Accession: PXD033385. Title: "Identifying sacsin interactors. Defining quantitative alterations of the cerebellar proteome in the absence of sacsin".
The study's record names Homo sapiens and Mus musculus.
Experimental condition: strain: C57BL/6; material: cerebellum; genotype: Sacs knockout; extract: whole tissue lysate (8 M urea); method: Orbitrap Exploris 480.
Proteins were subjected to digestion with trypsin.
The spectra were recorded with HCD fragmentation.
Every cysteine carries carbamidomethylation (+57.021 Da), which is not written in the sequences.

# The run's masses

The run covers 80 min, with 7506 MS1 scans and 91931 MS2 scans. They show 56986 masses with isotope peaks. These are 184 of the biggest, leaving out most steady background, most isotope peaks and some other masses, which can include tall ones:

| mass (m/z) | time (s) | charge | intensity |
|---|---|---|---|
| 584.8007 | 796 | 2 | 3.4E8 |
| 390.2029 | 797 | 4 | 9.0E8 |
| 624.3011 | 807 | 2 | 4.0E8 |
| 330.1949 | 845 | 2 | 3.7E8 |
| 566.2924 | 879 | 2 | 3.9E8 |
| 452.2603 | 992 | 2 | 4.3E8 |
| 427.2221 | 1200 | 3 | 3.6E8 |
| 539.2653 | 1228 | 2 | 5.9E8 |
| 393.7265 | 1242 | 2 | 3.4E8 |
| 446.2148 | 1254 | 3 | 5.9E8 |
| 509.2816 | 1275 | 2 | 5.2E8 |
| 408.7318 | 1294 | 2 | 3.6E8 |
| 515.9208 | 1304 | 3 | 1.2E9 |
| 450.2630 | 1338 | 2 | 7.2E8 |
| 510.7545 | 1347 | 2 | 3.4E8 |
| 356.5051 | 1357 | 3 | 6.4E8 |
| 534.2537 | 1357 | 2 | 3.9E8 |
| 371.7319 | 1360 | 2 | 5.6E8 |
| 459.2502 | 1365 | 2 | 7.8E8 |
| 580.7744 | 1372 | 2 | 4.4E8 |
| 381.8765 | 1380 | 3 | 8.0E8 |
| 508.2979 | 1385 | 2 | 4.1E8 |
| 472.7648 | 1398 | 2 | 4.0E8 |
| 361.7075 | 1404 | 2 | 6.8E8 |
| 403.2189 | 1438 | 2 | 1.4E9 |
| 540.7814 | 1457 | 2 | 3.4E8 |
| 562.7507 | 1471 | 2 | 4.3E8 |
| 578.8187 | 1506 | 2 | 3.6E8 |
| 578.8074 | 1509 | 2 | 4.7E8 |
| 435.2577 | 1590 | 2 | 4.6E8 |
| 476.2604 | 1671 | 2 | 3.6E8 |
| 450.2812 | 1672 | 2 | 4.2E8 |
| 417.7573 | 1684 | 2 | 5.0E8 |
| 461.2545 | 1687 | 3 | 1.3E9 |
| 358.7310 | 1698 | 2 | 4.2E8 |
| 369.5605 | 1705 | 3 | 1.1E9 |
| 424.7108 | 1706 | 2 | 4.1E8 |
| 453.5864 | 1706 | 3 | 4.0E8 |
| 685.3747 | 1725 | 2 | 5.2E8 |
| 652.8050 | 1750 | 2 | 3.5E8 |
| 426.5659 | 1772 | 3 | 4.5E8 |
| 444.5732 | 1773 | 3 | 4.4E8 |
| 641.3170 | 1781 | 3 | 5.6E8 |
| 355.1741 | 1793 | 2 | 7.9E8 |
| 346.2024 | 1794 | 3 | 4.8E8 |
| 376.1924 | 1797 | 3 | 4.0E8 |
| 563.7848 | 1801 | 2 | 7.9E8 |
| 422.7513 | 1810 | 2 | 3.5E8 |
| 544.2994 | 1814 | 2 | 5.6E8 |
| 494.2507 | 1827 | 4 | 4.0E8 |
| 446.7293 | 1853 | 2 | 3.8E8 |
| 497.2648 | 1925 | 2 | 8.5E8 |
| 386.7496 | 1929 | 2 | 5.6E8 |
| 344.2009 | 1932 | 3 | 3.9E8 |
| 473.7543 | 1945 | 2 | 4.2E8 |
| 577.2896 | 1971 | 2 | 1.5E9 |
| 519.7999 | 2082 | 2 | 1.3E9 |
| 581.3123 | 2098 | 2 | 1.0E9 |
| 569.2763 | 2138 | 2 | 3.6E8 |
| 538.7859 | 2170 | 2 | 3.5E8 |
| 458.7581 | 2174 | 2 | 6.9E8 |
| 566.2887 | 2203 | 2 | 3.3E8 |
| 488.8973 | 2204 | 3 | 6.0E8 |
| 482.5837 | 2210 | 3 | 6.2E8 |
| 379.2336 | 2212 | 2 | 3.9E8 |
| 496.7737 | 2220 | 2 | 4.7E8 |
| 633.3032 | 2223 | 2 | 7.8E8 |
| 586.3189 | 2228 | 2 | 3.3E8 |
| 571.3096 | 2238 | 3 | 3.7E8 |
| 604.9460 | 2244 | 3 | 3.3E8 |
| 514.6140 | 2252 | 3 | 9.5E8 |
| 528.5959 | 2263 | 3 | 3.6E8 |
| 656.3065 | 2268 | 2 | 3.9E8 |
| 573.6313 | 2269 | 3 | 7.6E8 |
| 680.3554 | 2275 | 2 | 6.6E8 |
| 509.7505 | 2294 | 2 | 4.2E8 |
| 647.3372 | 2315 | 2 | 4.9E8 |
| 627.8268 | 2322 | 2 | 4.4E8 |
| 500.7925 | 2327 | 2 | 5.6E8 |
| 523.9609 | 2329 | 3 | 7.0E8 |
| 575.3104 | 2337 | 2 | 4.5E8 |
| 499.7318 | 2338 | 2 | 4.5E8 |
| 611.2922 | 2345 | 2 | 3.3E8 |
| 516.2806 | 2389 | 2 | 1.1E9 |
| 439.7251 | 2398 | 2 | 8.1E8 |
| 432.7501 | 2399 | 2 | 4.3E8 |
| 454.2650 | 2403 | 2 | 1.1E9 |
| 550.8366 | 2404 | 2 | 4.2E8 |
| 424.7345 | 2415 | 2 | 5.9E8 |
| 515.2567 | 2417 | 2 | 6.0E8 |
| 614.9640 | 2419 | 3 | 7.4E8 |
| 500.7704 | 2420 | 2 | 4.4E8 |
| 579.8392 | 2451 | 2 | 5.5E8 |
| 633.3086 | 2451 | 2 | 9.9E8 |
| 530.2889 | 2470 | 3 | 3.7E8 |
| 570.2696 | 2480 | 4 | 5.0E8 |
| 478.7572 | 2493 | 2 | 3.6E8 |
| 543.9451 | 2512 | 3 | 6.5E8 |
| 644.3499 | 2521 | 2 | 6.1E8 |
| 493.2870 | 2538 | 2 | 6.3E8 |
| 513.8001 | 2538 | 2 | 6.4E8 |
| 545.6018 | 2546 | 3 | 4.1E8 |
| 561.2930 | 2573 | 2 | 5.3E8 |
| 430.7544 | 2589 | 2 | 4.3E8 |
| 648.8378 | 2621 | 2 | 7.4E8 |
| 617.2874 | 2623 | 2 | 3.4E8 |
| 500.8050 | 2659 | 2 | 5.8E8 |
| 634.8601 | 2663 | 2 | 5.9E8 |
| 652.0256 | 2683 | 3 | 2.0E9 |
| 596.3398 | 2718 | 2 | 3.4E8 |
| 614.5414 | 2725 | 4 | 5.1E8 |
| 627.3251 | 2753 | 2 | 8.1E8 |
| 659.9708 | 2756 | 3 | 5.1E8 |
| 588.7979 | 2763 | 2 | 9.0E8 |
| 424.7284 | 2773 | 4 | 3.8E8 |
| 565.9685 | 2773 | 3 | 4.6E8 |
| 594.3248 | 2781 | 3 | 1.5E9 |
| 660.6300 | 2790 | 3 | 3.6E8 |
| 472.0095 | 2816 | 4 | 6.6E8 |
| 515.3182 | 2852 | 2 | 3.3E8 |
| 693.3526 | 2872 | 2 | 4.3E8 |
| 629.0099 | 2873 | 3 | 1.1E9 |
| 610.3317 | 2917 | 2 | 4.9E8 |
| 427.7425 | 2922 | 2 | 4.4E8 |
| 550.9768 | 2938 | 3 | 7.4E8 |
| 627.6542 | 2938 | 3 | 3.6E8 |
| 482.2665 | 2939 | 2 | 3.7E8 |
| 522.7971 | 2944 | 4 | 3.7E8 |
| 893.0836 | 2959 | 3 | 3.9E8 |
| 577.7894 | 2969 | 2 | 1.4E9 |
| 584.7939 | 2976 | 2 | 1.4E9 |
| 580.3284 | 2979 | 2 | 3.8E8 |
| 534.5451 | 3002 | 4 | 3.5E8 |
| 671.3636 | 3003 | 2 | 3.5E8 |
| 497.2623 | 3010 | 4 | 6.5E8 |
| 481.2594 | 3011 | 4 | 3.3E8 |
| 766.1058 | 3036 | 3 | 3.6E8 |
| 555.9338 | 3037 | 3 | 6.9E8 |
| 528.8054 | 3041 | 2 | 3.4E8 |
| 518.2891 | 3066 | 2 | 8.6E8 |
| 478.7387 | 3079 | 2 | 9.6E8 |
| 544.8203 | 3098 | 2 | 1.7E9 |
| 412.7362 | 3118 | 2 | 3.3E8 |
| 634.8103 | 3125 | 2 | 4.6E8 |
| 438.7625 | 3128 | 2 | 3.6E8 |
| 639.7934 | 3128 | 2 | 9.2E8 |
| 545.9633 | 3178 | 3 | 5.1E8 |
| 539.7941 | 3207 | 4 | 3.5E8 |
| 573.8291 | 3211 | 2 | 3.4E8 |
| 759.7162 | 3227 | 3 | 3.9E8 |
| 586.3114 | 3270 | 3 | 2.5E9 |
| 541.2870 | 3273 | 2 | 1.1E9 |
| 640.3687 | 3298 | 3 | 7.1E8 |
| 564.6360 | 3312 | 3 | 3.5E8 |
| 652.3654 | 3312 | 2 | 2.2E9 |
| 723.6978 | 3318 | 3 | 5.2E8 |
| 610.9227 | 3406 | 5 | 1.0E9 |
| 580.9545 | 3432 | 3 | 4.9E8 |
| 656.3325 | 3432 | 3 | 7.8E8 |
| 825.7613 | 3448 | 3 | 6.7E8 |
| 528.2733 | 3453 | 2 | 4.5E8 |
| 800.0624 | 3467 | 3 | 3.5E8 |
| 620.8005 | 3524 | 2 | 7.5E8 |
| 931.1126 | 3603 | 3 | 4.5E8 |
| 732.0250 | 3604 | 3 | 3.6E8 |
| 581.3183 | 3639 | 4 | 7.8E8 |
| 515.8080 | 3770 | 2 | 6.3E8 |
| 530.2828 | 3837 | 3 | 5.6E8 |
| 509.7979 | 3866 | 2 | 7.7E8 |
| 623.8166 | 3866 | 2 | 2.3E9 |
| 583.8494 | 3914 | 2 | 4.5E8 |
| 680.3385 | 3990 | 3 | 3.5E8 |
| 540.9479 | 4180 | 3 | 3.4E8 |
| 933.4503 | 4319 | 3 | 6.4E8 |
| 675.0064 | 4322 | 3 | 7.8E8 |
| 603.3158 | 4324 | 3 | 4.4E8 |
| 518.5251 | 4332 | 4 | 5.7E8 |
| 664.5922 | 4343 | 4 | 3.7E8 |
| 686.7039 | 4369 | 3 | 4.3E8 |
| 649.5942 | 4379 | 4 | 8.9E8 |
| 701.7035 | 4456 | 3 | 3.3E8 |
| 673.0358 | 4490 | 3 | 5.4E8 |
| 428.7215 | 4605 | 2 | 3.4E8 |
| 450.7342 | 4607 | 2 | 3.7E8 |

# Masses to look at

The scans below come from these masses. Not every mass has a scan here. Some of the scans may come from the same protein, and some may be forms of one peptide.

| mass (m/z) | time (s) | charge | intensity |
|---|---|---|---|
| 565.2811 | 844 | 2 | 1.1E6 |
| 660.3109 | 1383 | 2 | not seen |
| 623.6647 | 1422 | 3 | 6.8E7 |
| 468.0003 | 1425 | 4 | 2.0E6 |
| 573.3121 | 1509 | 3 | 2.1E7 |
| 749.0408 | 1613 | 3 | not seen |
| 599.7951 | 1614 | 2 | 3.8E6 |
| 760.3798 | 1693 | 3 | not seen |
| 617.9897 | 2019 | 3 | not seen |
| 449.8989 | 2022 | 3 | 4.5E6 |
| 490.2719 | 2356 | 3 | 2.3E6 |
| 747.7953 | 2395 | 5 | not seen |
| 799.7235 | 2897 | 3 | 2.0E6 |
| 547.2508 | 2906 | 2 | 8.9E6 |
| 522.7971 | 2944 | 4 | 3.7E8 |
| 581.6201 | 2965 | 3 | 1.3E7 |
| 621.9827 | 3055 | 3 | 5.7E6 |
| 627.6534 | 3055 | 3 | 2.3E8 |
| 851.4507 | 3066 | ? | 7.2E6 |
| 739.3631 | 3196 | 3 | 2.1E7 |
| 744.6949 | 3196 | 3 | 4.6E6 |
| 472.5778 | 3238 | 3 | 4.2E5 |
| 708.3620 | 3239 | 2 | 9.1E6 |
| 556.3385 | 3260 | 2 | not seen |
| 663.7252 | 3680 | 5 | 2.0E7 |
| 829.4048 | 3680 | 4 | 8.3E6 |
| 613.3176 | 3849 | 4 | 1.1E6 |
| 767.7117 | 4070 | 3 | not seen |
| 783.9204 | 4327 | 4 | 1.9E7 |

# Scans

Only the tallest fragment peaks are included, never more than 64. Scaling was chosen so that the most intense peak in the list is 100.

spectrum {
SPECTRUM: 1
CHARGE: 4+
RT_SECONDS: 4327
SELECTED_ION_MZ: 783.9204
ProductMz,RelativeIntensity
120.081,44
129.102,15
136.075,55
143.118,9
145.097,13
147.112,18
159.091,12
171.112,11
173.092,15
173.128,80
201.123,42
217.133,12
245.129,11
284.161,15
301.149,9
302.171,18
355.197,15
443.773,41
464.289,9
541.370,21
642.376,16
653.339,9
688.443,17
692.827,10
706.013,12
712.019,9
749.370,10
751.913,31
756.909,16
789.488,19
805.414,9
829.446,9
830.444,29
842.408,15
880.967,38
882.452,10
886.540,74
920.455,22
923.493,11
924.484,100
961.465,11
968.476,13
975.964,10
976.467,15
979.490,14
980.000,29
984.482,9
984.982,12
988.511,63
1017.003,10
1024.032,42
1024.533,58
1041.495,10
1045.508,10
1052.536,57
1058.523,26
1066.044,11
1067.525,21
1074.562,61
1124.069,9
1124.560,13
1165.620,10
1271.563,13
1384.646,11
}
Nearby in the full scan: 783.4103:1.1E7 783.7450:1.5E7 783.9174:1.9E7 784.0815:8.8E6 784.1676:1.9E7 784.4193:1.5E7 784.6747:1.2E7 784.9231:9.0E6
Candidate: FPLIEQTYYPNHREMLTLPTFPVVVK
Estimated confidence: high, 90%
Protein: Synapsin-2 (Syn2, Q64332)
Peak labels: [(120.081, "immonium F"), (129.102, "y1-H2O"), (136.075, "immonium Y"), (147.112, "y1"), (173.128, "y3²⁺"), (217.133, "a2"), (245.129, "b2"), (443.773, "y8²⁺"), (541.370, "y5"), (688.443, "y6"), (712.019, "b17³⁺"), (789.488, "y7"), (829.446, "b7"), (886.540, "y8"), (1017.003, "b16²⁺"), (1058.523, "b17-H2O²⁺"), (1067.525, "b17²⁺"), (1124.069, "b18²⁺")]

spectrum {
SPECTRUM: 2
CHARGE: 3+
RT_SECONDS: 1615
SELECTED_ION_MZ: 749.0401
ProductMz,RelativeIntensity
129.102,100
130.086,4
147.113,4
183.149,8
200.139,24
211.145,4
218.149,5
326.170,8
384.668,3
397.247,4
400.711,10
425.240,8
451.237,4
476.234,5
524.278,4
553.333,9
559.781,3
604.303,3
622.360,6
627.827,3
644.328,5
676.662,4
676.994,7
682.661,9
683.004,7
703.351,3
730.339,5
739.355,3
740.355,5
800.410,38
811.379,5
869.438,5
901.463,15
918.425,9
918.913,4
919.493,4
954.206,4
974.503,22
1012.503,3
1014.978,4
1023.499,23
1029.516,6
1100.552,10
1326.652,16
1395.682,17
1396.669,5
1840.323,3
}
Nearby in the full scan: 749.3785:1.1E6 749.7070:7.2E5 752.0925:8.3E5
Candidate: AKPLDVKS[+79.9663]PEAQTPVQEEAK
Estimated confidence: very high, 98%
Protein: Neurofilament heavy polypeptide (Nefh, P19246)
Peak labels: [(129.102, "y1-H2O"), (130.086, "y1-NH3"), (147.113, "y1"), (183.149, "PL-CO internal"), (200.139, "b2"), (211.145, "PL internal"), (218.149, "y2"), (326.170, "PLD internal"), (400.711, "y7²⁺"), (425.240, "PLDV internal"), (451.237, "y8²⁺"), (476.234, "y4"), (553.333, "PLDVK internal"), (604.303, "y5"), (682.661, "y18³⁺"), (703.351, "y6"), (800.410, "y7"), (811.379, "y14²⁺"), (869.438, "y16-H3PO4²⁺"), (901.463, "y8"), (918.425, "y16²⁺"), (974.503, "y18-H3PO4²⁺"), (1012.503, "y9-NH3"), (1014.978, "y18-NH3²⁺"), (1023.499, "y18²⁺"), (1029.516, "y9"), (1100.552, "y10"), (1326.652, "y12"), (1395.682, "y13-H3PO4")]

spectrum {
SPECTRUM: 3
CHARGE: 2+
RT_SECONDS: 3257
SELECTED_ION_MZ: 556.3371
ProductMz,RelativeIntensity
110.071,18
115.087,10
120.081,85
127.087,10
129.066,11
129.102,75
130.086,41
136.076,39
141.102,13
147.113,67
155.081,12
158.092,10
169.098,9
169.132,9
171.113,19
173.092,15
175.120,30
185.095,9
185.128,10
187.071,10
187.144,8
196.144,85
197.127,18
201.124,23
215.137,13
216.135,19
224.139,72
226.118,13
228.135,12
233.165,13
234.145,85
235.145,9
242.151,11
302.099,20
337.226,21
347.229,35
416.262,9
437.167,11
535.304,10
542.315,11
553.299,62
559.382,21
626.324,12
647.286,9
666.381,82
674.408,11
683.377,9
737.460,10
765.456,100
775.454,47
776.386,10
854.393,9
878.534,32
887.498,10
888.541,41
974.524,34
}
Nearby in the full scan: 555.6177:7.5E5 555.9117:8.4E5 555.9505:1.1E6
Candidate: no confident match

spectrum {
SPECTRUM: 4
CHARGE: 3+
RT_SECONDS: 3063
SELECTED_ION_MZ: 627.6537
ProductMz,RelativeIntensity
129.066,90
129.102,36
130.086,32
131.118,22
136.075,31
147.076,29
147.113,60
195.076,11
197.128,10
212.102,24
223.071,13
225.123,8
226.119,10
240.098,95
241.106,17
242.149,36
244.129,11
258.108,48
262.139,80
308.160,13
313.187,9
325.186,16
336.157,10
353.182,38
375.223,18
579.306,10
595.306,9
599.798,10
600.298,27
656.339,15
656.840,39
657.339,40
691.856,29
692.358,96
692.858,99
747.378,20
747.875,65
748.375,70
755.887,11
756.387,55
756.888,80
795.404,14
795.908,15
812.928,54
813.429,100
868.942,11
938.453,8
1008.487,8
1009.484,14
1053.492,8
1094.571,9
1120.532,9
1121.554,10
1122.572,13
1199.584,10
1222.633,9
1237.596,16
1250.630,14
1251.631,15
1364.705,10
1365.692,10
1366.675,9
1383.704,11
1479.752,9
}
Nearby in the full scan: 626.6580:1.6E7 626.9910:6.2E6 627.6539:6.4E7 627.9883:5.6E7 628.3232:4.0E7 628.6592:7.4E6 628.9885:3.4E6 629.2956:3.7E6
Candidate: EQLQALNDRFAGYIDK
Estimated confidence: very high, 99%
Protein: Neurofilament heavy polypeptide (Nefh, P19246)
Peak labels: [(129.102, "y1-H2O"), (130.086, "y1-NH3"), (136.075, "immonium Y"), (147.113, "y1"), (240.098, "b2-H2O"), (244.129, "y2-H2O"), (258.108, "b2"), (262.139, "y2"), (313.187, "LQA internal"), (353.182, "b3-H2O"), (375.223, "y3"), (595.306, "y5"), (599.798, "y10²⁺"), (656.339, "y11²⁺"), (691.856, "y12²⁺"), (747.378, "y13-NH3²⁺"), (755.887, "y13²⁺"), (795.404, "y7-H2O"), (1364.705, "y12-H2O"), (1365.692, "y12-NH3")]

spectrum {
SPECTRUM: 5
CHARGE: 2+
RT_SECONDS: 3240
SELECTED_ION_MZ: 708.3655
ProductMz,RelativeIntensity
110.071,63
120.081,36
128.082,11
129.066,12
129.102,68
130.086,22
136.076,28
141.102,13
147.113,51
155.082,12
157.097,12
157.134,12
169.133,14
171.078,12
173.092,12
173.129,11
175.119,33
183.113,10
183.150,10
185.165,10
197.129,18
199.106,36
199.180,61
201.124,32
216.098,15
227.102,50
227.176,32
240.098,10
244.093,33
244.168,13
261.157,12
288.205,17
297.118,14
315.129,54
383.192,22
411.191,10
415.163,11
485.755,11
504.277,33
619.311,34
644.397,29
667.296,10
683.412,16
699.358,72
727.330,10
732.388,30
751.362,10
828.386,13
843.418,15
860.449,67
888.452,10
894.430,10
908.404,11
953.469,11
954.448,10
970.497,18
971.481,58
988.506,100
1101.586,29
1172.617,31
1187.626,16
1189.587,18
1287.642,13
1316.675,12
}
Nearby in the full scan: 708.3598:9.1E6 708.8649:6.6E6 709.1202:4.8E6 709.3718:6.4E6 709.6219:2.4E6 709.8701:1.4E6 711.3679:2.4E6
Candidate: QDAIQQLDSELR
Estimated confidence: high, 90%
Protein: Neurofilament heavy polypeptide (Nefh, P19246)
Peak labels: [(175.119, "y1"), (216.098, "a2"), (244.093, "b2"), (288.205, "y2"), (297.118, "b3-H2O"), (315.129, "b3"), (411.191, "b4-NH3"), (485.755, "y8-H2O²⁺"), (504.277, "y4"), (619.311, "y5"), (667.296, "b6-NH3"), (699.358, "parent-H2O²⁺"), (732.388, "y6"), (843.418, "y7-NH3"), (860.449, "y7"), (894.430, "b8-H2O"), (970.497, "y8-H2O"), (971.481, "y8-NH3"), (988.506, "y8"), (1101.586, "y9"), (1172.617, "y10"), (1287.642, "y11")]

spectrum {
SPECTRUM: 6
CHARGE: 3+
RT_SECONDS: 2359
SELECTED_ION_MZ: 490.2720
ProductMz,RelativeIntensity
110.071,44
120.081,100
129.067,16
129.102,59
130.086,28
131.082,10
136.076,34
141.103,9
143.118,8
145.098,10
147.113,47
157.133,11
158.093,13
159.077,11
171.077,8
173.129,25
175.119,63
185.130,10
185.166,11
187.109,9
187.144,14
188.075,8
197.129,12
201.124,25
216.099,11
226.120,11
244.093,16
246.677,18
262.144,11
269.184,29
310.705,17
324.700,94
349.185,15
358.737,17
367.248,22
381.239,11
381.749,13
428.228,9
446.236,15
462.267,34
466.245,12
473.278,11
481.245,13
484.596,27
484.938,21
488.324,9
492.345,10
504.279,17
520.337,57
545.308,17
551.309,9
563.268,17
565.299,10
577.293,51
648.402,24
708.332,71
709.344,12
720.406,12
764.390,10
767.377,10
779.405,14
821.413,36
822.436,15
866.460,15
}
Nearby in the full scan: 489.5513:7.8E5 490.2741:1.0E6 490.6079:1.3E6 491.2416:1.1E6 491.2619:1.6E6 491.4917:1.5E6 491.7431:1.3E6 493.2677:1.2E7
Candidate: LRLHQLMDLSSR
Estimated confidence: very high, 99%
Protein: Heat shock 70 kDa protein 12B (Hspa12b, Q9CZJ2)
Peak labels: [(110.071, "immonium H"), (158.093, "y1-NH3"), (175.119, "y1"), (324.700, "b5²⁺"), (349.185, "y3"), (381.239, "b6²⁺"), (462.267, "y4"), (466.245, "y8-H2O²⁺"), (484.596, "parent-NH3³⁺"), (504.279, "b8²⁺"), (520.337, "b4"), (577.293, "y5"), (648.402, "b5"), (708.332, "y6"), (821.413, "y7")]

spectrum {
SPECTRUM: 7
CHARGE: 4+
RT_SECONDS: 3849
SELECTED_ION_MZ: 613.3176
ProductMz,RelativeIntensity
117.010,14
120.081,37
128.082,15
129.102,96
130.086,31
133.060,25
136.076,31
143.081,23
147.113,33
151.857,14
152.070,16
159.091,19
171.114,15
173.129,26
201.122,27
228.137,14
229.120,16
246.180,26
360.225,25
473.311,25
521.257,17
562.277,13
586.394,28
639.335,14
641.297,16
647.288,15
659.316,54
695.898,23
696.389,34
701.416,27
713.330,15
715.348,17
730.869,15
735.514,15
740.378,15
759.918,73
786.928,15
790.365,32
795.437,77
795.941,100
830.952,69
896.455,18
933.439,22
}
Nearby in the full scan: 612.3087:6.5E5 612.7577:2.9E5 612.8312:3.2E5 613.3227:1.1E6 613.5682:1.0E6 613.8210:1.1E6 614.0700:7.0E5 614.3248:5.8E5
Candidate: NTKWEMAAQLREYQDLLNVK
Estimated confidence: very high, 99%
Protein: Neurofilament heavy polypeptide (Nefh, P19246)
Peak labels: [(129.102, "y1-H2O"), (130.086, "y1-NH3"), (136.076, "immonium Y"), (143.081, "AA internal"), (147.113, "y1"), (159.091, "immonium W"), (201.122, "DL-CO internal"), (229.120, "DL internal"), (246.180, "y2"), (360.225, "y3"), (473.311, "y4"), (586.394, "y5"), (639.335, "y10²⁺"), (641.297, "b5-H2O"), (659.316, "b5"), (695.898, "y11²⁺"), (701.416, "y6"), (759.918, "y12²⁺"), (786.928, "y13-NH3²⁺"), (790.365, "b6"), (795.437, "y13²⁺"), (795.941, "y13²⁺ 13C"), (830.952, "y14²⁺")]

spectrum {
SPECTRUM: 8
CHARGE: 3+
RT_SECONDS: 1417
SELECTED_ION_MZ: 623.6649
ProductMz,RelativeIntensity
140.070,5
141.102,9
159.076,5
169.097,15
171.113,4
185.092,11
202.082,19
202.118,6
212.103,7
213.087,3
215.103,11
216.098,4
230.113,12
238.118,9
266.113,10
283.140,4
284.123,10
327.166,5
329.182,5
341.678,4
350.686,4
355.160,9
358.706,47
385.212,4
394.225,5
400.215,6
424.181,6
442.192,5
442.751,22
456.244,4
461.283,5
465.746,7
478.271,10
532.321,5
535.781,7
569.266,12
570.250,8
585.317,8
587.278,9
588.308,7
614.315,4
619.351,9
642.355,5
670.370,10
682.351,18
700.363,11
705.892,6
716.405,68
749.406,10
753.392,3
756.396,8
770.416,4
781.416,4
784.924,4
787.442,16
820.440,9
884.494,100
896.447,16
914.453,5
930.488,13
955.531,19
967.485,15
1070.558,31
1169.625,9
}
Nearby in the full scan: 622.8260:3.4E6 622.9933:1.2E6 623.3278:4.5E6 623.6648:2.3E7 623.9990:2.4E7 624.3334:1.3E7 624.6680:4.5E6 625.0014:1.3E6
Candidate: QTAASAGLVDAPAPSAASRK
Estimated confidence: very high, 99%
Protein: Synapsin-2 (Syn2, Q64332)
Peak labels: [(141.102, "AP-CO internal"), (159.076, "AS internal"), (169.097, "AP internal"), (171.113, "GL internal"), (185.092, "PS internal"), (202.118, "a2"), (212.103, "b2-H2O"), (213.087, "b2-NH3"), (215.103, "VD internal"), (216.098, "SAG internal"), (230.113, "b2"), (283.140, "b3-H2O"), (284.123, "b3-NH3"), (327.166, "APSA internal"), (329.182, "SAGL internal"), (355.160, "b4-NH3"), (358.706, "y7²⁺"), (394.225, "y8²⁺"), (442.192, "b5-NH3"), (442.751, "y9²⁺"), (461.283, "y4"), (478.271, "y10²⁺"), (532.321, "y5"), (535.781, "y11²⁺"), (569.266, "b7-H2O"), (570.250, "b7-NH3"), (585.317, "y12²⁺"), (587.278, "b7"), (619.351, "y6"), (670.370, "y14²⁺"), (682.351, "b8-H2O"), (700.363, "b8"), (705.892, "y15²⁺"), (716.405, "y7"), (749.406, "y16²⁺"), (770.416, "y8-NH3"), (781.416, "b9-H2O"), (784.924, "y17²⁺"), (787.442, "y8"), (820.440, "y18²⁺"), (884.494, "y9"), (896.447, "b10-H2O"), (914.453, "b10"), (955.531, "y10"), (967.485, "b11-H2O"), (1070.558, "y11"), (1169.625, "y12")]

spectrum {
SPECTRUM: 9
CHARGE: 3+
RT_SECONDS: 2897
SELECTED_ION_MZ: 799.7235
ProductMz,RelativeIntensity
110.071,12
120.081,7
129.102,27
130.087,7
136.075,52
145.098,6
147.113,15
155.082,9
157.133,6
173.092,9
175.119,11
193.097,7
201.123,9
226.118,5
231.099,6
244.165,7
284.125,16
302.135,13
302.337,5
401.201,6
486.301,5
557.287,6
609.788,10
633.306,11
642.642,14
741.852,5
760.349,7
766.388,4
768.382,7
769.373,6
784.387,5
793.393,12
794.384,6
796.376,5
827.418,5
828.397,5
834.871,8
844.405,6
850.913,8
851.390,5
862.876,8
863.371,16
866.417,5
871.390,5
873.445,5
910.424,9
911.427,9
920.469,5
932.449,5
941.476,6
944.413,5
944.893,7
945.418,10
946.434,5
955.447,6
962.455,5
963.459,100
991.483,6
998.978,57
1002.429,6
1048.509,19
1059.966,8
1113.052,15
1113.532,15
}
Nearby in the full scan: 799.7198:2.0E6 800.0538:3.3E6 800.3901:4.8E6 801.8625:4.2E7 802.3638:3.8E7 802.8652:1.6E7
Candidate: ATEVAPQDFYQRFPSTETGPR
Estimated confidence: high, 90%
Protein: Protein shisa-8 (Shisa8, J3QNX5)
Peak labels: [(120.081, "immonium F"), (136.075, "immonium Y"), (145.098, "a2"), (155.082, "b2-H2O"), (173.092, "b2"), (175.119, "y1"), (226.118, "PQ internal"), (231.099, "TE internal"), (284.125, "b3-H2O"), (302.135, "b3"), (401.201, "b4"), (784.387, "y13-H2O²⁺"), (793.393, "y13²⁺"), (844.405, "y8"), (850.913, "y14²⁺"), (911.427, "b16-NH3²⁺"), (963.459, "y16²⁺"), (991.483, "y9"), (998.978, "y17²⁺"), (1048.509, "y18²⁺"), (1113.052, "y19²⁺")]

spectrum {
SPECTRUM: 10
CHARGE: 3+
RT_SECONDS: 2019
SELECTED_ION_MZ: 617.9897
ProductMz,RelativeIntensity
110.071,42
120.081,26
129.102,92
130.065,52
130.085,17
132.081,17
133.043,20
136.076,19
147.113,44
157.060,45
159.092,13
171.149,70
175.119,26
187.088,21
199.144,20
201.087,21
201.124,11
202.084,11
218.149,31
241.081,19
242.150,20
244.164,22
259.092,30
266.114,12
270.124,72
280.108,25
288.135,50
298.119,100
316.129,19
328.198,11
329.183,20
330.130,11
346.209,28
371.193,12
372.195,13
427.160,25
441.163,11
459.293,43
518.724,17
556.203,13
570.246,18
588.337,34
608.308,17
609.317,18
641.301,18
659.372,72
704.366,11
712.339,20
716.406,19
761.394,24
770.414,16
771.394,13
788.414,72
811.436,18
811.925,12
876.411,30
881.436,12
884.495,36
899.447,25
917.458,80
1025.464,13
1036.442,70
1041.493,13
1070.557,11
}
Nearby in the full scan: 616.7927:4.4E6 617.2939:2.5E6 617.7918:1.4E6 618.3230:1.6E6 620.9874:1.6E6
Relative to scan 8, the neutral mass is about 17.03 Da lighter. Recurring here: scan 8's y7, y9 and y11. Moved by the same mass: that scan's b7 to 570.246.
Candidate: [-17.0265]-QTAASAGLVDAPAPSAASRK
Estimated confidence: high, 90%
Protein: Synapsin-2 (Syn2, Q64332)
Peak labels: [(129.102, "y1-H2O"), (130.085, "y1-NH3"), (147.113, "y1"), (266.114, "b3-H2O"), (570.246, "b7"), (716.406, "y7"), (770.414, "y8-NH3"), (811.436, "y18-H2O²⁺"), (811.925, "y18-NH3²⁺"), (884.495, "y9"), (1070.557, "y11")]
Another precursor seems to contribute: EWEEAELQAK (2+), giving y2 218.149, b2 316.129, y3 346.209, y4 459.293, y5 588.337, y6 659.372, y7 788.414, y8 917.458

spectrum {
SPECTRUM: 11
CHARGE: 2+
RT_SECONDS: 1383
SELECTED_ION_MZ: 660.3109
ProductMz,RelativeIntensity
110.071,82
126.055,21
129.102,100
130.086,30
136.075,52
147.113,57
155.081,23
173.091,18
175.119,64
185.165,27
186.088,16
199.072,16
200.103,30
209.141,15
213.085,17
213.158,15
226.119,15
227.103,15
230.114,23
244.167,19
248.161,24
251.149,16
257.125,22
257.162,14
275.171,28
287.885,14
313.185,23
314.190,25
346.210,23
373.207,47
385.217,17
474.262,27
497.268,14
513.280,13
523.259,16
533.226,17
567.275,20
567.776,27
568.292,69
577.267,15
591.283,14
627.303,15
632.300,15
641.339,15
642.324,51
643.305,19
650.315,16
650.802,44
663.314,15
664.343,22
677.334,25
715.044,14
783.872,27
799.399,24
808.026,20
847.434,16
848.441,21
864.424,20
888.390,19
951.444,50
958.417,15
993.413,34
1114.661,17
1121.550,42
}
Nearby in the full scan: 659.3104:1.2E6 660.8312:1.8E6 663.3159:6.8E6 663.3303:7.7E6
Candidate: unidentified

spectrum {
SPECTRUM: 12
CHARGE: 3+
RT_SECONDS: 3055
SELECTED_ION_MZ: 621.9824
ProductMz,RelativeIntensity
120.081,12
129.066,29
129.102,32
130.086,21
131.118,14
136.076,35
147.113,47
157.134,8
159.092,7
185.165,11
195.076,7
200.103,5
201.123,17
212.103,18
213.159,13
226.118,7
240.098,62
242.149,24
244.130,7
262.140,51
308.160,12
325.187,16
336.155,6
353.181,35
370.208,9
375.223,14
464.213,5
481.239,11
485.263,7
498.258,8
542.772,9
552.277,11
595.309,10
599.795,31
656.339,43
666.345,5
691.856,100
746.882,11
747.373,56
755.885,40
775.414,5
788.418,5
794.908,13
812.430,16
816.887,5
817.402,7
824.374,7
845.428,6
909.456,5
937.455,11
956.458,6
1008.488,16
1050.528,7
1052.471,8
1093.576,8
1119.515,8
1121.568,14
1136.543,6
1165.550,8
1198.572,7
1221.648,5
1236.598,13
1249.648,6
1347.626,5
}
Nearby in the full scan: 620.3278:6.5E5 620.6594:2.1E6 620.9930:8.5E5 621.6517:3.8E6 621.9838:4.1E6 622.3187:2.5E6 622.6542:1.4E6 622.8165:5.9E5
Candidate: EQLQ[-17.0265]ALNDRFAGYIDK
Estimated confidence: very low, 35%
Protein: Neurofilament heavy polypeptide (Nefh, P19246), if the peptide is right
Peak labels: [(120.081, "immonium F"), (129.066, "AG internal"), (129.102, "y1-H2O"), (130.086, "y1-NH3"), (136.076, "immonium Y"), (147.113, "y1"), (240.098, "b2-H2O"), (242.149, "QL internal"), (244.130, "y2-H2O"), (262.140, "y2"), (353.181, "b3-H2O"), (375.223, "y3"), (464.213, "b4-H2O"), (485.263, "y8²⁺"), (542.772, "y9²⁺"), (595.309, "y5"), (599.795, "b10²⁺"), (656.339, "y11²⁺"), (666.345, "b6"), (691.856, "y12²⁺"), (747.373, "y13²⁺"), (794.908, "y14-H2O²⁺"), (1198.572, "b10")]

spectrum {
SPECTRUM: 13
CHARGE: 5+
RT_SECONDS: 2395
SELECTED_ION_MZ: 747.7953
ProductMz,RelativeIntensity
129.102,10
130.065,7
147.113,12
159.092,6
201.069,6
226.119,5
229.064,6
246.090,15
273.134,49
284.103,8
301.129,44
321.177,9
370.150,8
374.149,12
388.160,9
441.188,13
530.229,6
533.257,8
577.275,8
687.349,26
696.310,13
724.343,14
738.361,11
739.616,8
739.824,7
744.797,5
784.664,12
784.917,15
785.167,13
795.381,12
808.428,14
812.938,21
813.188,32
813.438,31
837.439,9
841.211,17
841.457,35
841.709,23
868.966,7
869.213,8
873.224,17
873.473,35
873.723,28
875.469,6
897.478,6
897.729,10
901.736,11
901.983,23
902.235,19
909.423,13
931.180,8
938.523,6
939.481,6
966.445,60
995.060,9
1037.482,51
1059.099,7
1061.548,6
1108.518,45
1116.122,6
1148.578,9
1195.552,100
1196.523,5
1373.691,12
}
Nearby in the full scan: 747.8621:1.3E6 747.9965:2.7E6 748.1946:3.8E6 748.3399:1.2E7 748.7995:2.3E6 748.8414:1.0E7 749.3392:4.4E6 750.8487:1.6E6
Candidate: MNQLLSRTPALSPQRPLTTQQPQSGTLKEPDSSK
Estimated confidence: high, 90%
Protein: Synapsin-2 (Syn2, Q64332)
Peak labels: [(129.102, "y1-H2O"), (147.113, "y1"), (229.064, "b2-NH3"), (246.090, "b2"), (321.177, "y3"), (374.149, "b3"), (533.257, "y5"), (687.349, "b6"), (808.428, "y22³⁺"), (837.439, "y23³⁺"), (1061.548, "y10"), (1148.578, "y11"), (1373.691, "y13")]
Another precursor seems to contribute: NWSAAGNAFCQAAK (2+), giving b2 301.129, b3 388.160, y5 577.275, y6 724.343, y7 795.381, y8 909.423, y9 966.445, y10 1037.482, y11 1108.518, y12 1195.552

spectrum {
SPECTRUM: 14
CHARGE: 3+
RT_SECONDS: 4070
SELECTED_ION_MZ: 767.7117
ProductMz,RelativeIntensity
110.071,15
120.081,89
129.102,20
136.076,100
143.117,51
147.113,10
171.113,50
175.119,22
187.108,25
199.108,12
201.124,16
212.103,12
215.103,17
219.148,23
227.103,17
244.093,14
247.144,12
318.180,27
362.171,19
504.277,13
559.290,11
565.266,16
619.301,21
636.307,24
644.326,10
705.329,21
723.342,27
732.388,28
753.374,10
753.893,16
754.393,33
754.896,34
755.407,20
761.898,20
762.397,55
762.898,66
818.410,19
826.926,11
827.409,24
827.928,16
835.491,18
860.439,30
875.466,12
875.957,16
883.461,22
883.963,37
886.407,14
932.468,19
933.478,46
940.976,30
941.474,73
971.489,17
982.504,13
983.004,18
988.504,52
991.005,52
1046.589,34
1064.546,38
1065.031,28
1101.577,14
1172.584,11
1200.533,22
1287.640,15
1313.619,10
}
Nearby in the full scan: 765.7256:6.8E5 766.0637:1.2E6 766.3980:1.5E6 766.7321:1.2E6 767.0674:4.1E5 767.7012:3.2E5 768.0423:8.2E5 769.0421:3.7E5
Relative to scan 5, the neutral mass is about 885.40 Da heavier. Recurring here: that scan's y1, y4, y5, y6, y7, y8, y9 and y11. Moved by the same mass: scan 5's b3 to 1200.533 (b11 here).
Candidate: HQADIASYQDAIQQLDSELR
Estimated confidence: high, 90%
Protein: Neurofilament heavy polypeptide (Nefh, P19246)
Peak labels: [(110.071, "immonium H"), (136.076, "immonium Y"), (175.119, "y1"), (362.171, "b7²⁺"), (504.277, "y4"), (565.266, "b5"), (619.301, "y5"), (636.307, "b6"), (644.326, "y11²⁺"), (705.329, "b7-H2O"), (723.342, "b7"), (732.388, "y6"), (860.439, "y7"), (886.407, "b8"), (971.489, "y8-NH3"), (988.504, "y8"), (1101.577, "y9"), (1200.533, "b11"), (1287.640, "y11"), (1313.619, "b12")]

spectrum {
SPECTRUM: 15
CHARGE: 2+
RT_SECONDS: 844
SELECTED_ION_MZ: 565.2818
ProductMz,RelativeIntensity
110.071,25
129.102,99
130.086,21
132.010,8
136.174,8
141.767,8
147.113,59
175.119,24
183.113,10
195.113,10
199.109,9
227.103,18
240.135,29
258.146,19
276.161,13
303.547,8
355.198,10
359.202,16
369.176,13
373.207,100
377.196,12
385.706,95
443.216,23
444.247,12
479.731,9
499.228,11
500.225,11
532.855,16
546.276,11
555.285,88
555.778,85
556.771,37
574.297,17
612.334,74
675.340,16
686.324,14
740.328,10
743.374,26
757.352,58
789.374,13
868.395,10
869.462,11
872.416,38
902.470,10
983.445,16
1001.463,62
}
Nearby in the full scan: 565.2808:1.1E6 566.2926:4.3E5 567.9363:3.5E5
Candidate: KEEMPAAPEK
Estimated confidence: very high, 99%
Protein: Neurofilament heavy polypeptide (Nefh, P19246)
Peak labels: [(129.102, "y1-H2O"), (130.086, "y1-NH3"), (147.113, "y1"), (199.109, "PE-CO internal"), (227.103, "PE internal"), (240.135, "b2-H2O"), (258.146, "b2"), (355.198, "y3-H2O"), (369.176, "b3-H2O"), (373.207, "y3"), (444.247, "y4"), (500.225, "b4-H2O"), (556.771, "parent-NH3²⁺"), (612.334, "y6"), (686.324, "b6"), (740.328, "b7-NH3"), (743.374, "y7"), (757.352, "b7"), (872.416, "y8"), (983.445, "b9"), (1001.463, "y9")]

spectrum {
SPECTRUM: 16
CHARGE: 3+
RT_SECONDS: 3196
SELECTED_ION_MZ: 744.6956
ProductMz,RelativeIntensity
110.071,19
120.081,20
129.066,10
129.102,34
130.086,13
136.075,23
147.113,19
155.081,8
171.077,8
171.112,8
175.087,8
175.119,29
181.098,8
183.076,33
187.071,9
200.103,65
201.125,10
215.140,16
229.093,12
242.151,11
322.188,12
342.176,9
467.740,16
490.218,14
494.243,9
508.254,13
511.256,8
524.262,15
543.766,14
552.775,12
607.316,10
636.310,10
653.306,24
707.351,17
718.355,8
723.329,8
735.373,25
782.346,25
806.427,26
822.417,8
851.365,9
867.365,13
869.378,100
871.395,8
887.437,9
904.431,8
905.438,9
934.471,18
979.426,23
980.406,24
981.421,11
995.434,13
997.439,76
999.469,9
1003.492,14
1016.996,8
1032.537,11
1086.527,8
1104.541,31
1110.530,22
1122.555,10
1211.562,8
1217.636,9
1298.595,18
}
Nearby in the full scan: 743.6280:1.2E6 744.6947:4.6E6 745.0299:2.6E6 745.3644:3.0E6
Candidate: AQLEGHAVQSTLQSEEW[+15.9949]FR
Estimated confidence: high, 90%
Protein: Neurofilament heavy polypeptide (Nefh, P19246)
Peak labels: [(110.071, "immonium H"), (120.081, "immonium F"), (171.112, "AV internal"), (175.119, "y1"), (183.076, "b2-NH3"), (187.071, "EG internal"), (200.103, "b2"), (215.140, "TL internal"), (242.151, "QL internal"), (322.188, "y2"), (467.740, "b9²⁺"), (490.218, "y7-H2O²⁺"), (511.256, "b10²⁺"), (524.262, "y3"), (552.775, "b11-H2O²⁺"), (636.310, "b6"), (653.306, "y4"), (707.351, "b7"), (782.346, "y5"), (851.365, "y6-H2O"), (869.378, "y6"), (934.471, "b9"), (979.426, "y7-H2O"), (980.406, "y7-NH3"), (997.439, "y7"), (1003.492, "b10-H2O"), (1016.996, "y17²⁺"), (1104.541, "b11-H2O"), (1110.530, "y8"), (1122.555, "b11"), (1211.562, "y9"), (1217.636, "b12-H2O"), (1298.595, "y10")]

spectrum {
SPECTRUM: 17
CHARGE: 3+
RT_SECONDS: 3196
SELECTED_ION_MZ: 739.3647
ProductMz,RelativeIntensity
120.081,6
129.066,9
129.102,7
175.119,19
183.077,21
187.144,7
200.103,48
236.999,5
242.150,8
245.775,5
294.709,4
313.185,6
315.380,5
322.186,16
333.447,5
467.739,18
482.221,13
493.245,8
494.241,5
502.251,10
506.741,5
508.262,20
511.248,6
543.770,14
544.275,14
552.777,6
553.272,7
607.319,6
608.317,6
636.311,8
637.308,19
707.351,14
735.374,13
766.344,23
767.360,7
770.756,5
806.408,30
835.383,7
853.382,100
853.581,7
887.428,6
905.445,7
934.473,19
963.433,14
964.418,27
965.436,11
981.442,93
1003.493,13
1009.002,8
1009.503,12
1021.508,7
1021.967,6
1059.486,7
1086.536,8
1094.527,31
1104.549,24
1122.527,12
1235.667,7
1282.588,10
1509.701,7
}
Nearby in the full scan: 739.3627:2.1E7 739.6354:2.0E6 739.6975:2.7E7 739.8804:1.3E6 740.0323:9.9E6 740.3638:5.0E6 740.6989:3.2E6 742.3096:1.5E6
Compared with scan 16, this peptide measures about 15.99 Da lighter. Shared peaks include that scan's b2, b6, b7, b9, b9²⁺, b10²⁺, y1 and y2. Moved by the same mass: scan 16's y3 to 508.262, y4 to 637.308, y5 to 766.344, y6 to 853.382, y7 to 981.442.
Candidate: AQLEGHAVQSTLQSEEWFR
Estimated confidence: very high, 99%
Protein: Neurofilament heavy polypeptide (Nefh, P19246)
Peak labels: [(120.081, "immonium F"), (175.119, "y1"), (183.077, "b2-NH3"), (200.103, "b2"), (242.150, "QL internal"), (313.185, "b3"), (322.186, "y2"), (467.739, "b9²⁺"), (482.221, "b5-NH3"), (502.251, "b10-H2O²⁺"), (508.262, "y3"), (511.248, "b10²⁺"), (552.777, "b11-H2O²⁺"), (553.272, "b11-NH3²⁺"), (608.317, "a6"), (636.311, "b6"), (637.308, "y4"), (707.351, "b7"), (766.344, "y5"), (806.408, "b8"), (835.383, "y6-H2O"), (853.382, "y6"), (934.473, "b9"), (963.433, "y7-H2O"), (964.418, "y7-NH3"), (981.442, "y7"), (1003.493, "b10-H2O"), (1009.002, "y17²⁺"), (1009.503, "y17²⁺ 13C"), (1021.508, "b10"), (1094.527, "y8"), (1104.549, "b11-H2O"), (1282.588, "y10")]

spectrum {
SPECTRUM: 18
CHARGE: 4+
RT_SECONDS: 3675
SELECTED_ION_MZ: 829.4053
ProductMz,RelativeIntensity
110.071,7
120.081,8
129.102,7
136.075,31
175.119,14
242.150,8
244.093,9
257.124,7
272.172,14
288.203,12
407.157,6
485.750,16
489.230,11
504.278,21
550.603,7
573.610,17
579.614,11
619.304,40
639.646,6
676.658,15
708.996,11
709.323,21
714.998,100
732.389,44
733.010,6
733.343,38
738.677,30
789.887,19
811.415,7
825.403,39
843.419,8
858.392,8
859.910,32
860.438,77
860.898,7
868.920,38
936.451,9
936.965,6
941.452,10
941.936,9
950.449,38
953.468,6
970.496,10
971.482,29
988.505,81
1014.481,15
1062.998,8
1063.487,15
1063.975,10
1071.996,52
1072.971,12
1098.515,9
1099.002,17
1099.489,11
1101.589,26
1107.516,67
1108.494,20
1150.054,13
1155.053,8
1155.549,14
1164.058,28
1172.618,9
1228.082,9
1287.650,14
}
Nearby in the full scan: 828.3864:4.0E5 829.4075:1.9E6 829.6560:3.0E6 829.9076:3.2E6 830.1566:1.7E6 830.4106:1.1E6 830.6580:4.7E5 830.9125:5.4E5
Compared with scan 14, the neutral mass is about 1013.48 Da heavier. The peaks in common include that scan's y1, y4, y5, y6, y7, y8, y9 and y11. Moved by the same mass, divided by the ion's charge: that scan's b7²⁺ to 868.920 (b15²⁺ here).
Candidate: QRSELEDRHQADIASYQDAIQQLDSELR
Estimated confidence: very high, 98%
Protein: Neurofilament heavy polypeptide (Nefh, P19246)
Peak labels: [(110.071, "immonium H"), (136.075, "immonium Y"), (175.119, "y1"), (242.150, "IQ internal"), (244.093, "QD internal"), (257.124, "QQ internal"), (288.203, "y2"), (407.157, "YQD internal"), (485.750, "y8-H2O²⁺"), (489.230, "b12³⁺"), (504.278, "y4"), (550.603, "b14³⁺"), (579.614, "b15³⁺"), (619.304, "y5"), (676.658, "b17³⁺"), (714.998, "b18³⁺"), (732.389, "y6"), (733.343, "b12²⁺"), (738.677, "b19³⁺"), (789.887, "b13²⁺"), (825.403, "b14²⁺"), (843.419, "y7-NH3"), (858.392, "b7"), (859.910, "b15-H2O²⁺"), (860.438, "y7"), (868.920, "b15²⁺"), (941.452, "b16-H2O²⁺"), (941.936, "b16-NH3²⁺"), (950.449, "b16²⁺"), (970.496, "y8-H2O"), (971.482, "y8-NH3"), (988.505, "y8"), (1062.998, "b18-H2O²⁺"), (1063.487, "b18-NH3²⁺"), (1071.996, "b18²⁺"), (1098.515, "b19-H2O²⁺"), (1099.002, "b19-NH3²⁺"), (1101.589, "y9"), (1107.516, "b19²⁺"), (1155.053, "b20-H2O²⁺"), (1155.549, "b20-NH3²⁺"), (1164.058, "b20²⁺"), (1172.618, "y10"), (1228.082, "b21²⁺"), (1287.650, "y11")]

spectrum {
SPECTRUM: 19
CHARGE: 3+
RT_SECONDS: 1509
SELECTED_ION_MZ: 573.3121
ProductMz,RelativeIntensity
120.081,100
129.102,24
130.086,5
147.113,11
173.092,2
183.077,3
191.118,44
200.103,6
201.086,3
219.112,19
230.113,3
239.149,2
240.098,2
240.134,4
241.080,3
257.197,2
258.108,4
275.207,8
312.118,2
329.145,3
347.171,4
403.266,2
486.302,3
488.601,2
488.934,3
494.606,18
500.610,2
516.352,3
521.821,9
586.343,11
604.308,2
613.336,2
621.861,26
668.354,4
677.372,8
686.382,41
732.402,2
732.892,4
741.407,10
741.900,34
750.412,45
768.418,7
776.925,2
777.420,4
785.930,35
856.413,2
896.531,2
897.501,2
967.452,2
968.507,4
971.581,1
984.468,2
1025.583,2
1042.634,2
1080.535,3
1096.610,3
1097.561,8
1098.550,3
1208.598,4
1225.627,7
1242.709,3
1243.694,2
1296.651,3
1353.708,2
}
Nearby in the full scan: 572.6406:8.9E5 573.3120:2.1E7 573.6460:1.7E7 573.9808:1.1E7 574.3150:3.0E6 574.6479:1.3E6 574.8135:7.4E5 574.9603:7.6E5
Candidate: FAQEAEAARVELQKK
Estimated confidence: very high, 99%
Protein: Neurofilament heavy polypeptide (Nefh, P19246)
Peak labels: [(120.081, "immonium F"), (129.102, "y1-H2O"), (130.086, "y1-NH3"), (147.113, "y1"), (173.092, "EA-CO internal"), (183.077, "EA-H2O internal"), (191.118, "a2"), (200.103, "AQ internal"), (201.086, "EA internal"), (219.112, "b2"), (230.113, "QE-CO internal"), (240.098, "QE-H2O internal"), (257.197, "y2-H2O"), (258.108, "QE internal"), (275.207, "y2"), (329.145, "AQE internal"), (347.171, "b3"), (403.266, "y3"), (486.302, "y8²⁺"), (500.610, "y13³⁺"), (516.352, "y4"), (521.821, "y9²⁺"), (586.343, "y10²⁺"), (621.861, "y11²⁺"), (677.372, "y12-H2O²⁺"), (686.382, "y12²⁺"), (741.407, "y13-H2O²⁺"), (741.900, "y13-NH3²⁺"), (750.412, "y13²⁺"), (776.925, "y14-H2O²⁺"), (785.930, "y14²⁺"), (1042.634, "y9"), (1242.709, "y11")]

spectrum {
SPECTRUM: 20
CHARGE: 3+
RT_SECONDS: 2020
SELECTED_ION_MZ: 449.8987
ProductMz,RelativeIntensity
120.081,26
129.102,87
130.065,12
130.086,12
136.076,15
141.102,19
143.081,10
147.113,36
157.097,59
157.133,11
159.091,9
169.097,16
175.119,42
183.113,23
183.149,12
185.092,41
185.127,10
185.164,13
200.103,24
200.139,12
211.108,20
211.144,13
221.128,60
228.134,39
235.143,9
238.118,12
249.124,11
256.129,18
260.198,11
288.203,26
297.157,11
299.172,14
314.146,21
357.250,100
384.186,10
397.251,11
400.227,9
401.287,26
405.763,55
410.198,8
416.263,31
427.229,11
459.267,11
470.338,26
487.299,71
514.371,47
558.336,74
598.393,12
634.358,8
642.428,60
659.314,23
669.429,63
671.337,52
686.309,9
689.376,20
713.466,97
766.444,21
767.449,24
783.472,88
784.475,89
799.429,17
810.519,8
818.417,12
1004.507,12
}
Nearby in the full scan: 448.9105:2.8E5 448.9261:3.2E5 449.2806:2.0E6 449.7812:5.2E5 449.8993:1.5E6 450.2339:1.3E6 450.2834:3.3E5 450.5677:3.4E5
Candidate: NTKWEMAAQLR
Estimated confidence: very high, 99%
Protein: Neurofilament heavy polypeptide (Nefh, P19246)
Peak labels: [(159.091, "immonium W"), (175.119, "y1"), (288.203, "y2"), (416.263, "y3"), (487.299, "y4"), (558.336, "y5"), (659.314, "b5"), (689.376, "y6"), (818.417, "y7"), (1004.507, "y8")]
Another precursor seems to contribute: INAQLPLK (2+), giving y1 147.113, b2 228.134, y2 260.198, b3 299.172, y3 357.250, b4 427.229, y5 598.393, y6 669.429, y7 783.472

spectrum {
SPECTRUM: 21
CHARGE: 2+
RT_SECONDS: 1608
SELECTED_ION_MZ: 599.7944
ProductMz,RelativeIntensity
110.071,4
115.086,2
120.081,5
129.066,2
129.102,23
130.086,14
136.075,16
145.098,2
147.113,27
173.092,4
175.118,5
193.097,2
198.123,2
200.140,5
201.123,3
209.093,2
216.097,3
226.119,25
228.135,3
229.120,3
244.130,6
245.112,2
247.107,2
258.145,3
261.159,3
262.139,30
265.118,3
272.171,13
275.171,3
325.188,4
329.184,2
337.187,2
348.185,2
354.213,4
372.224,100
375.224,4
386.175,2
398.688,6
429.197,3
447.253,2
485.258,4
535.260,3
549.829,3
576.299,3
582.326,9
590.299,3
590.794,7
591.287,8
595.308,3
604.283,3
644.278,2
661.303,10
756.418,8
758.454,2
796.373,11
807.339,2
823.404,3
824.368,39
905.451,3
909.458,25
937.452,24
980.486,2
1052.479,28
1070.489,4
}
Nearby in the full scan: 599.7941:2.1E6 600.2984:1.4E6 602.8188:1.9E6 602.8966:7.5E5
Against scan 4, the neutral mass is about 682.37 Da lighter. Recurring here: scan 4's y1, y2, y3 and y5.
Candidate: NDRFAGYIDK
Estimated confidence: very high, 99%
Protein: Neurofilament heavy polypeptide (Nefh, P19246)
Peak labels: [(120.081, "immonium F"), (129.066, "AG internal"), (129.102, "y1-H2O"), (130.086, "y1-NH3"), (136.075, "immonium Y"), (147.113, "y1"), (201.123, "ID-CO internal"), (229.120, "ID internal"), (244.130, "y2-H2O"), (245.112, "y2-NH3"), (262.139, "y2"), (375.224, "y3"), (386.175, "b3"), (485.258, "y8²⁺"), (590.794, "parent-H2O²⁺"), (591.287, "parent-NH3²⁺"), (595.308, "y5"), (604.283, "b5"), (644.278, "b6-NH3"), (661.303, "b6"), (796.373, "a7"), (807.339, "b7-NH3"), (824.368, "b7"), (909.458, "a8"), (937.452, "b8"), (1052.479, "b9")]

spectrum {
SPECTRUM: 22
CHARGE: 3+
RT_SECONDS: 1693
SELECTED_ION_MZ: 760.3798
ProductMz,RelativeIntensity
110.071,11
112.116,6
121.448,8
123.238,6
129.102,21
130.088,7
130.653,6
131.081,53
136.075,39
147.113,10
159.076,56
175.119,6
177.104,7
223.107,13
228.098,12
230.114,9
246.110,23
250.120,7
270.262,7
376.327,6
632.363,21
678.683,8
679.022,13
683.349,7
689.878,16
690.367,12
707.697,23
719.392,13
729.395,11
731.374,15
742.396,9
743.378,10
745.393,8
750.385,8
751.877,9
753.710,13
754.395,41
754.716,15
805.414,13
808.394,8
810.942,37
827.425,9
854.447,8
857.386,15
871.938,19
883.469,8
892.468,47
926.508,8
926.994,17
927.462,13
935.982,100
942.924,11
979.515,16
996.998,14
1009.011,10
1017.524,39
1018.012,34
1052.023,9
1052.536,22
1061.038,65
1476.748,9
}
Candidate: SASYSYLEDRKPYSSRLEK
Estimated confidence: very high, 99%
Protein: Protein phosphatase 1 regulatory subunit 12A (Ppp1r12a, Q9DBR7)
Peak labels: [(129.102, "y1-H2O"), (130.088, "y1-NH3"), (131.081, "a2"), (136.075, "immonium Y"), (147.113, "y1"), (159.076, "b2"), (228.098, "b3-H2O"), (246.110, "b3"), (632.363, "y5"), (678.683, "y16³⁺"), (679.022, "y16³⁺ 13C"), (689.878, "y11²⁺"), (719.392, "y6"), (731.374, "y18³⁺"), (745.393, "y12-H2O²⁺"), (754.395, "y12²⁺"), (754.716, "parent-NH3³⁺"), (810.942, "y13²⁺"), (883.469, "y14-H2O²⁺"), (892.468, "y14²⁺"), (926.994, "y15-H2O²⁺"), (927.462, "y15-NH3²⁺"), (935.982, "y15²⁺"), (979.515, "y8"), (1009.011, "y16-NH3²⁺"), (1017.524, "y16²⁺"), (1052.023, "y17-H2O²⁺"), (1052.536, "y17-NH3²⁺"), (1061.038, "y17²⁺")]

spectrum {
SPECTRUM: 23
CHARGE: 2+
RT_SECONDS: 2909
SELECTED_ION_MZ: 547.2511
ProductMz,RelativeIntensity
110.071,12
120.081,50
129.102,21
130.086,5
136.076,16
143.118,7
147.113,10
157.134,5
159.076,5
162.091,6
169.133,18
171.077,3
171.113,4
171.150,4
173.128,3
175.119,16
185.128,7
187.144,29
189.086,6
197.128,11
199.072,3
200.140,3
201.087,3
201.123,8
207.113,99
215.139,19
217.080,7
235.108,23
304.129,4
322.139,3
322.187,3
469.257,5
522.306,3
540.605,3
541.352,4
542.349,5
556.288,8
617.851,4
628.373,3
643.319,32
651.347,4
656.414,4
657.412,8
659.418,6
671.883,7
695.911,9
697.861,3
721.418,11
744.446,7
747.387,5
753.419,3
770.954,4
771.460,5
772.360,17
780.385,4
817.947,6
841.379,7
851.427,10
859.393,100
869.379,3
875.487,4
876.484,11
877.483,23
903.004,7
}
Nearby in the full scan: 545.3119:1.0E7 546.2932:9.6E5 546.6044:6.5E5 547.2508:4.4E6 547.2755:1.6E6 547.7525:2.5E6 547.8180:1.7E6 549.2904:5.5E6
Candidate: SFSESSFFR
Estimated confidence: very high, 99%
Protein: Synapsin-2 (Syn2, Q64332)
Peak labels: [(120.081, "immonium F"), (175.119, "y1"), (189.086, "SE-CO internal"), (199.072, "SE-H2O internal"), (207.113, "a2"), (217.080, "SE internal"), (235.108, "b2"), (304.129, "b3-H2O"), (322.139, "b3"), (322.187, "y2"), (469.257, "y3"), (556.288, "y4"), (643.319, "y5"), (772.360, "y6"), (841.379, "y7-H2O"), (859.393, "y7")]

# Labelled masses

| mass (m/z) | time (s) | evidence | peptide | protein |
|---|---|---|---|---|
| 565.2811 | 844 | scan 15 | KEEMPAAPEK | Nefh |
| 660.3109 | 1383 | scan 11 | unlabelled | - |
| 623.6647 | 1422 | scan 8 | QTAASAGLVDAPAPSAASRK | Syn2 |
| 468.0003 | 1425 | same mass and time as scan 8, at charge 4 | QTAASAGLVDAPAPSAASRK | Syn2 |
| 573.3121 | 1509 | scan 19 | FAQEAEAARVELQKK | Nefh |
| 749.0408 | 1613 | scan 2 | AKPLDVKS[+79.9663]PEAQTPVQEEAK | Nefh |
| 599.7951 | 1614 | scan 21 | NDRFAGYIDK | Nefh |
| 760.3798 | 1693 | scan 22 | SASYSYLEDRKPYSSRLEK | Ppp1r12a |
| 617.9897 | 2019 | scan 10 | [-17.0265]-QTAASAGLVDAPAPSAASRK | Syn2 |
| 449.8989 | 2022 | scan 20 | NTKWEMAAQLR | Nefh |
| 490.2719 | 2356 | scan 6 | LRLHQLMDLSSR | Hspa12b |
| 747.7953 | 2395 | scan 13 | MNQLLSRTPALSPQRPLTTQQPQSGTLKEPDSSK | Syn2 |
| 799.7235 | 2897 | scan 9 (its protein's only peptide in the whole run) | ATEVAPQDFYQRFPSTETGPR | Shisa8 (rests on one peptide) |
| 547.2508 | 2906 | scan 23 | SFSESSFFR | Syn2 |
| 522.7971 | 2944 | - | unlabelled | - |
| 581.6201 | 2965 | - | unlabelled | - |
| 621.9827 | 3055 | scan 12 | EQLQ[-17.0265]ALNDRFAGYIDK (only a guess) | Nefh, if the peptide is right |
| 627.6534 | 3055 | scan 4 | EQLQALNDRFAGYIDK | Nefh |
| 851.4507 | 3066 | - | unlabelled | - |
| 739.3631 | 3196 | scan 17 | AQLEGHAVQSTLQSEEWFR | Nefh |
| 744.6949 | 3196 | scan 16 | AQLEGHAVQSTLQSEEW[+15.9949]FR | Nefh |
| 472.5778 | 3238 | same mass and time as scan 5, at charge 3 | QDAIQQLDSELR | Nefh |
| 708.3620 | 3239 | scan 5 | QDAIQQLDSELR | Nefh |
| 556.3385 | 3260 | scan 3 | unlabelled | - |
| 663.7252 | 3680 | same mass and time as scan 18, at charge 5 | QRSELEDRHQADIASYQDAIQQLDSELR | Nefh |
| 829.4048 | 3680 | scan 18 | QRSELEDRHQADIASYQDAIQQLDSELR | Nefh |
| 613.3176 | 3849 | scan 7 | NTKWEMAAQLREYQDLLNVK | Nefh |
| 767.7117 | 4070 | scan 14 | HQADIASYQDAIQQLDSELR | Nefh |
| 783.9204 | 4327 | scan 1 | FPLIEQTYYPNHREMLTLPTFPVVVK | Syn2 |

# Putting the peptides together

- Scans 1, 8, 10, 13 and 23: 4 peptides of Synapsin-2 (Syn2, Q64332). These scans cover residues 94-113, 245-270, 415-448 and 552-560 of its 586 residues.
- Scans 2, 4, 5, 7, 14, 15, 16, 17, 18, 19, 20 and 21: 11 peptides of Neurofilament heavy polypeptide (Nefh, P19246). These scans cover residues 97-112, 203-217, 274-292, 343-390, 827-846 and 1011-1020 of its 1090 residues. Scan 12 may belong here too.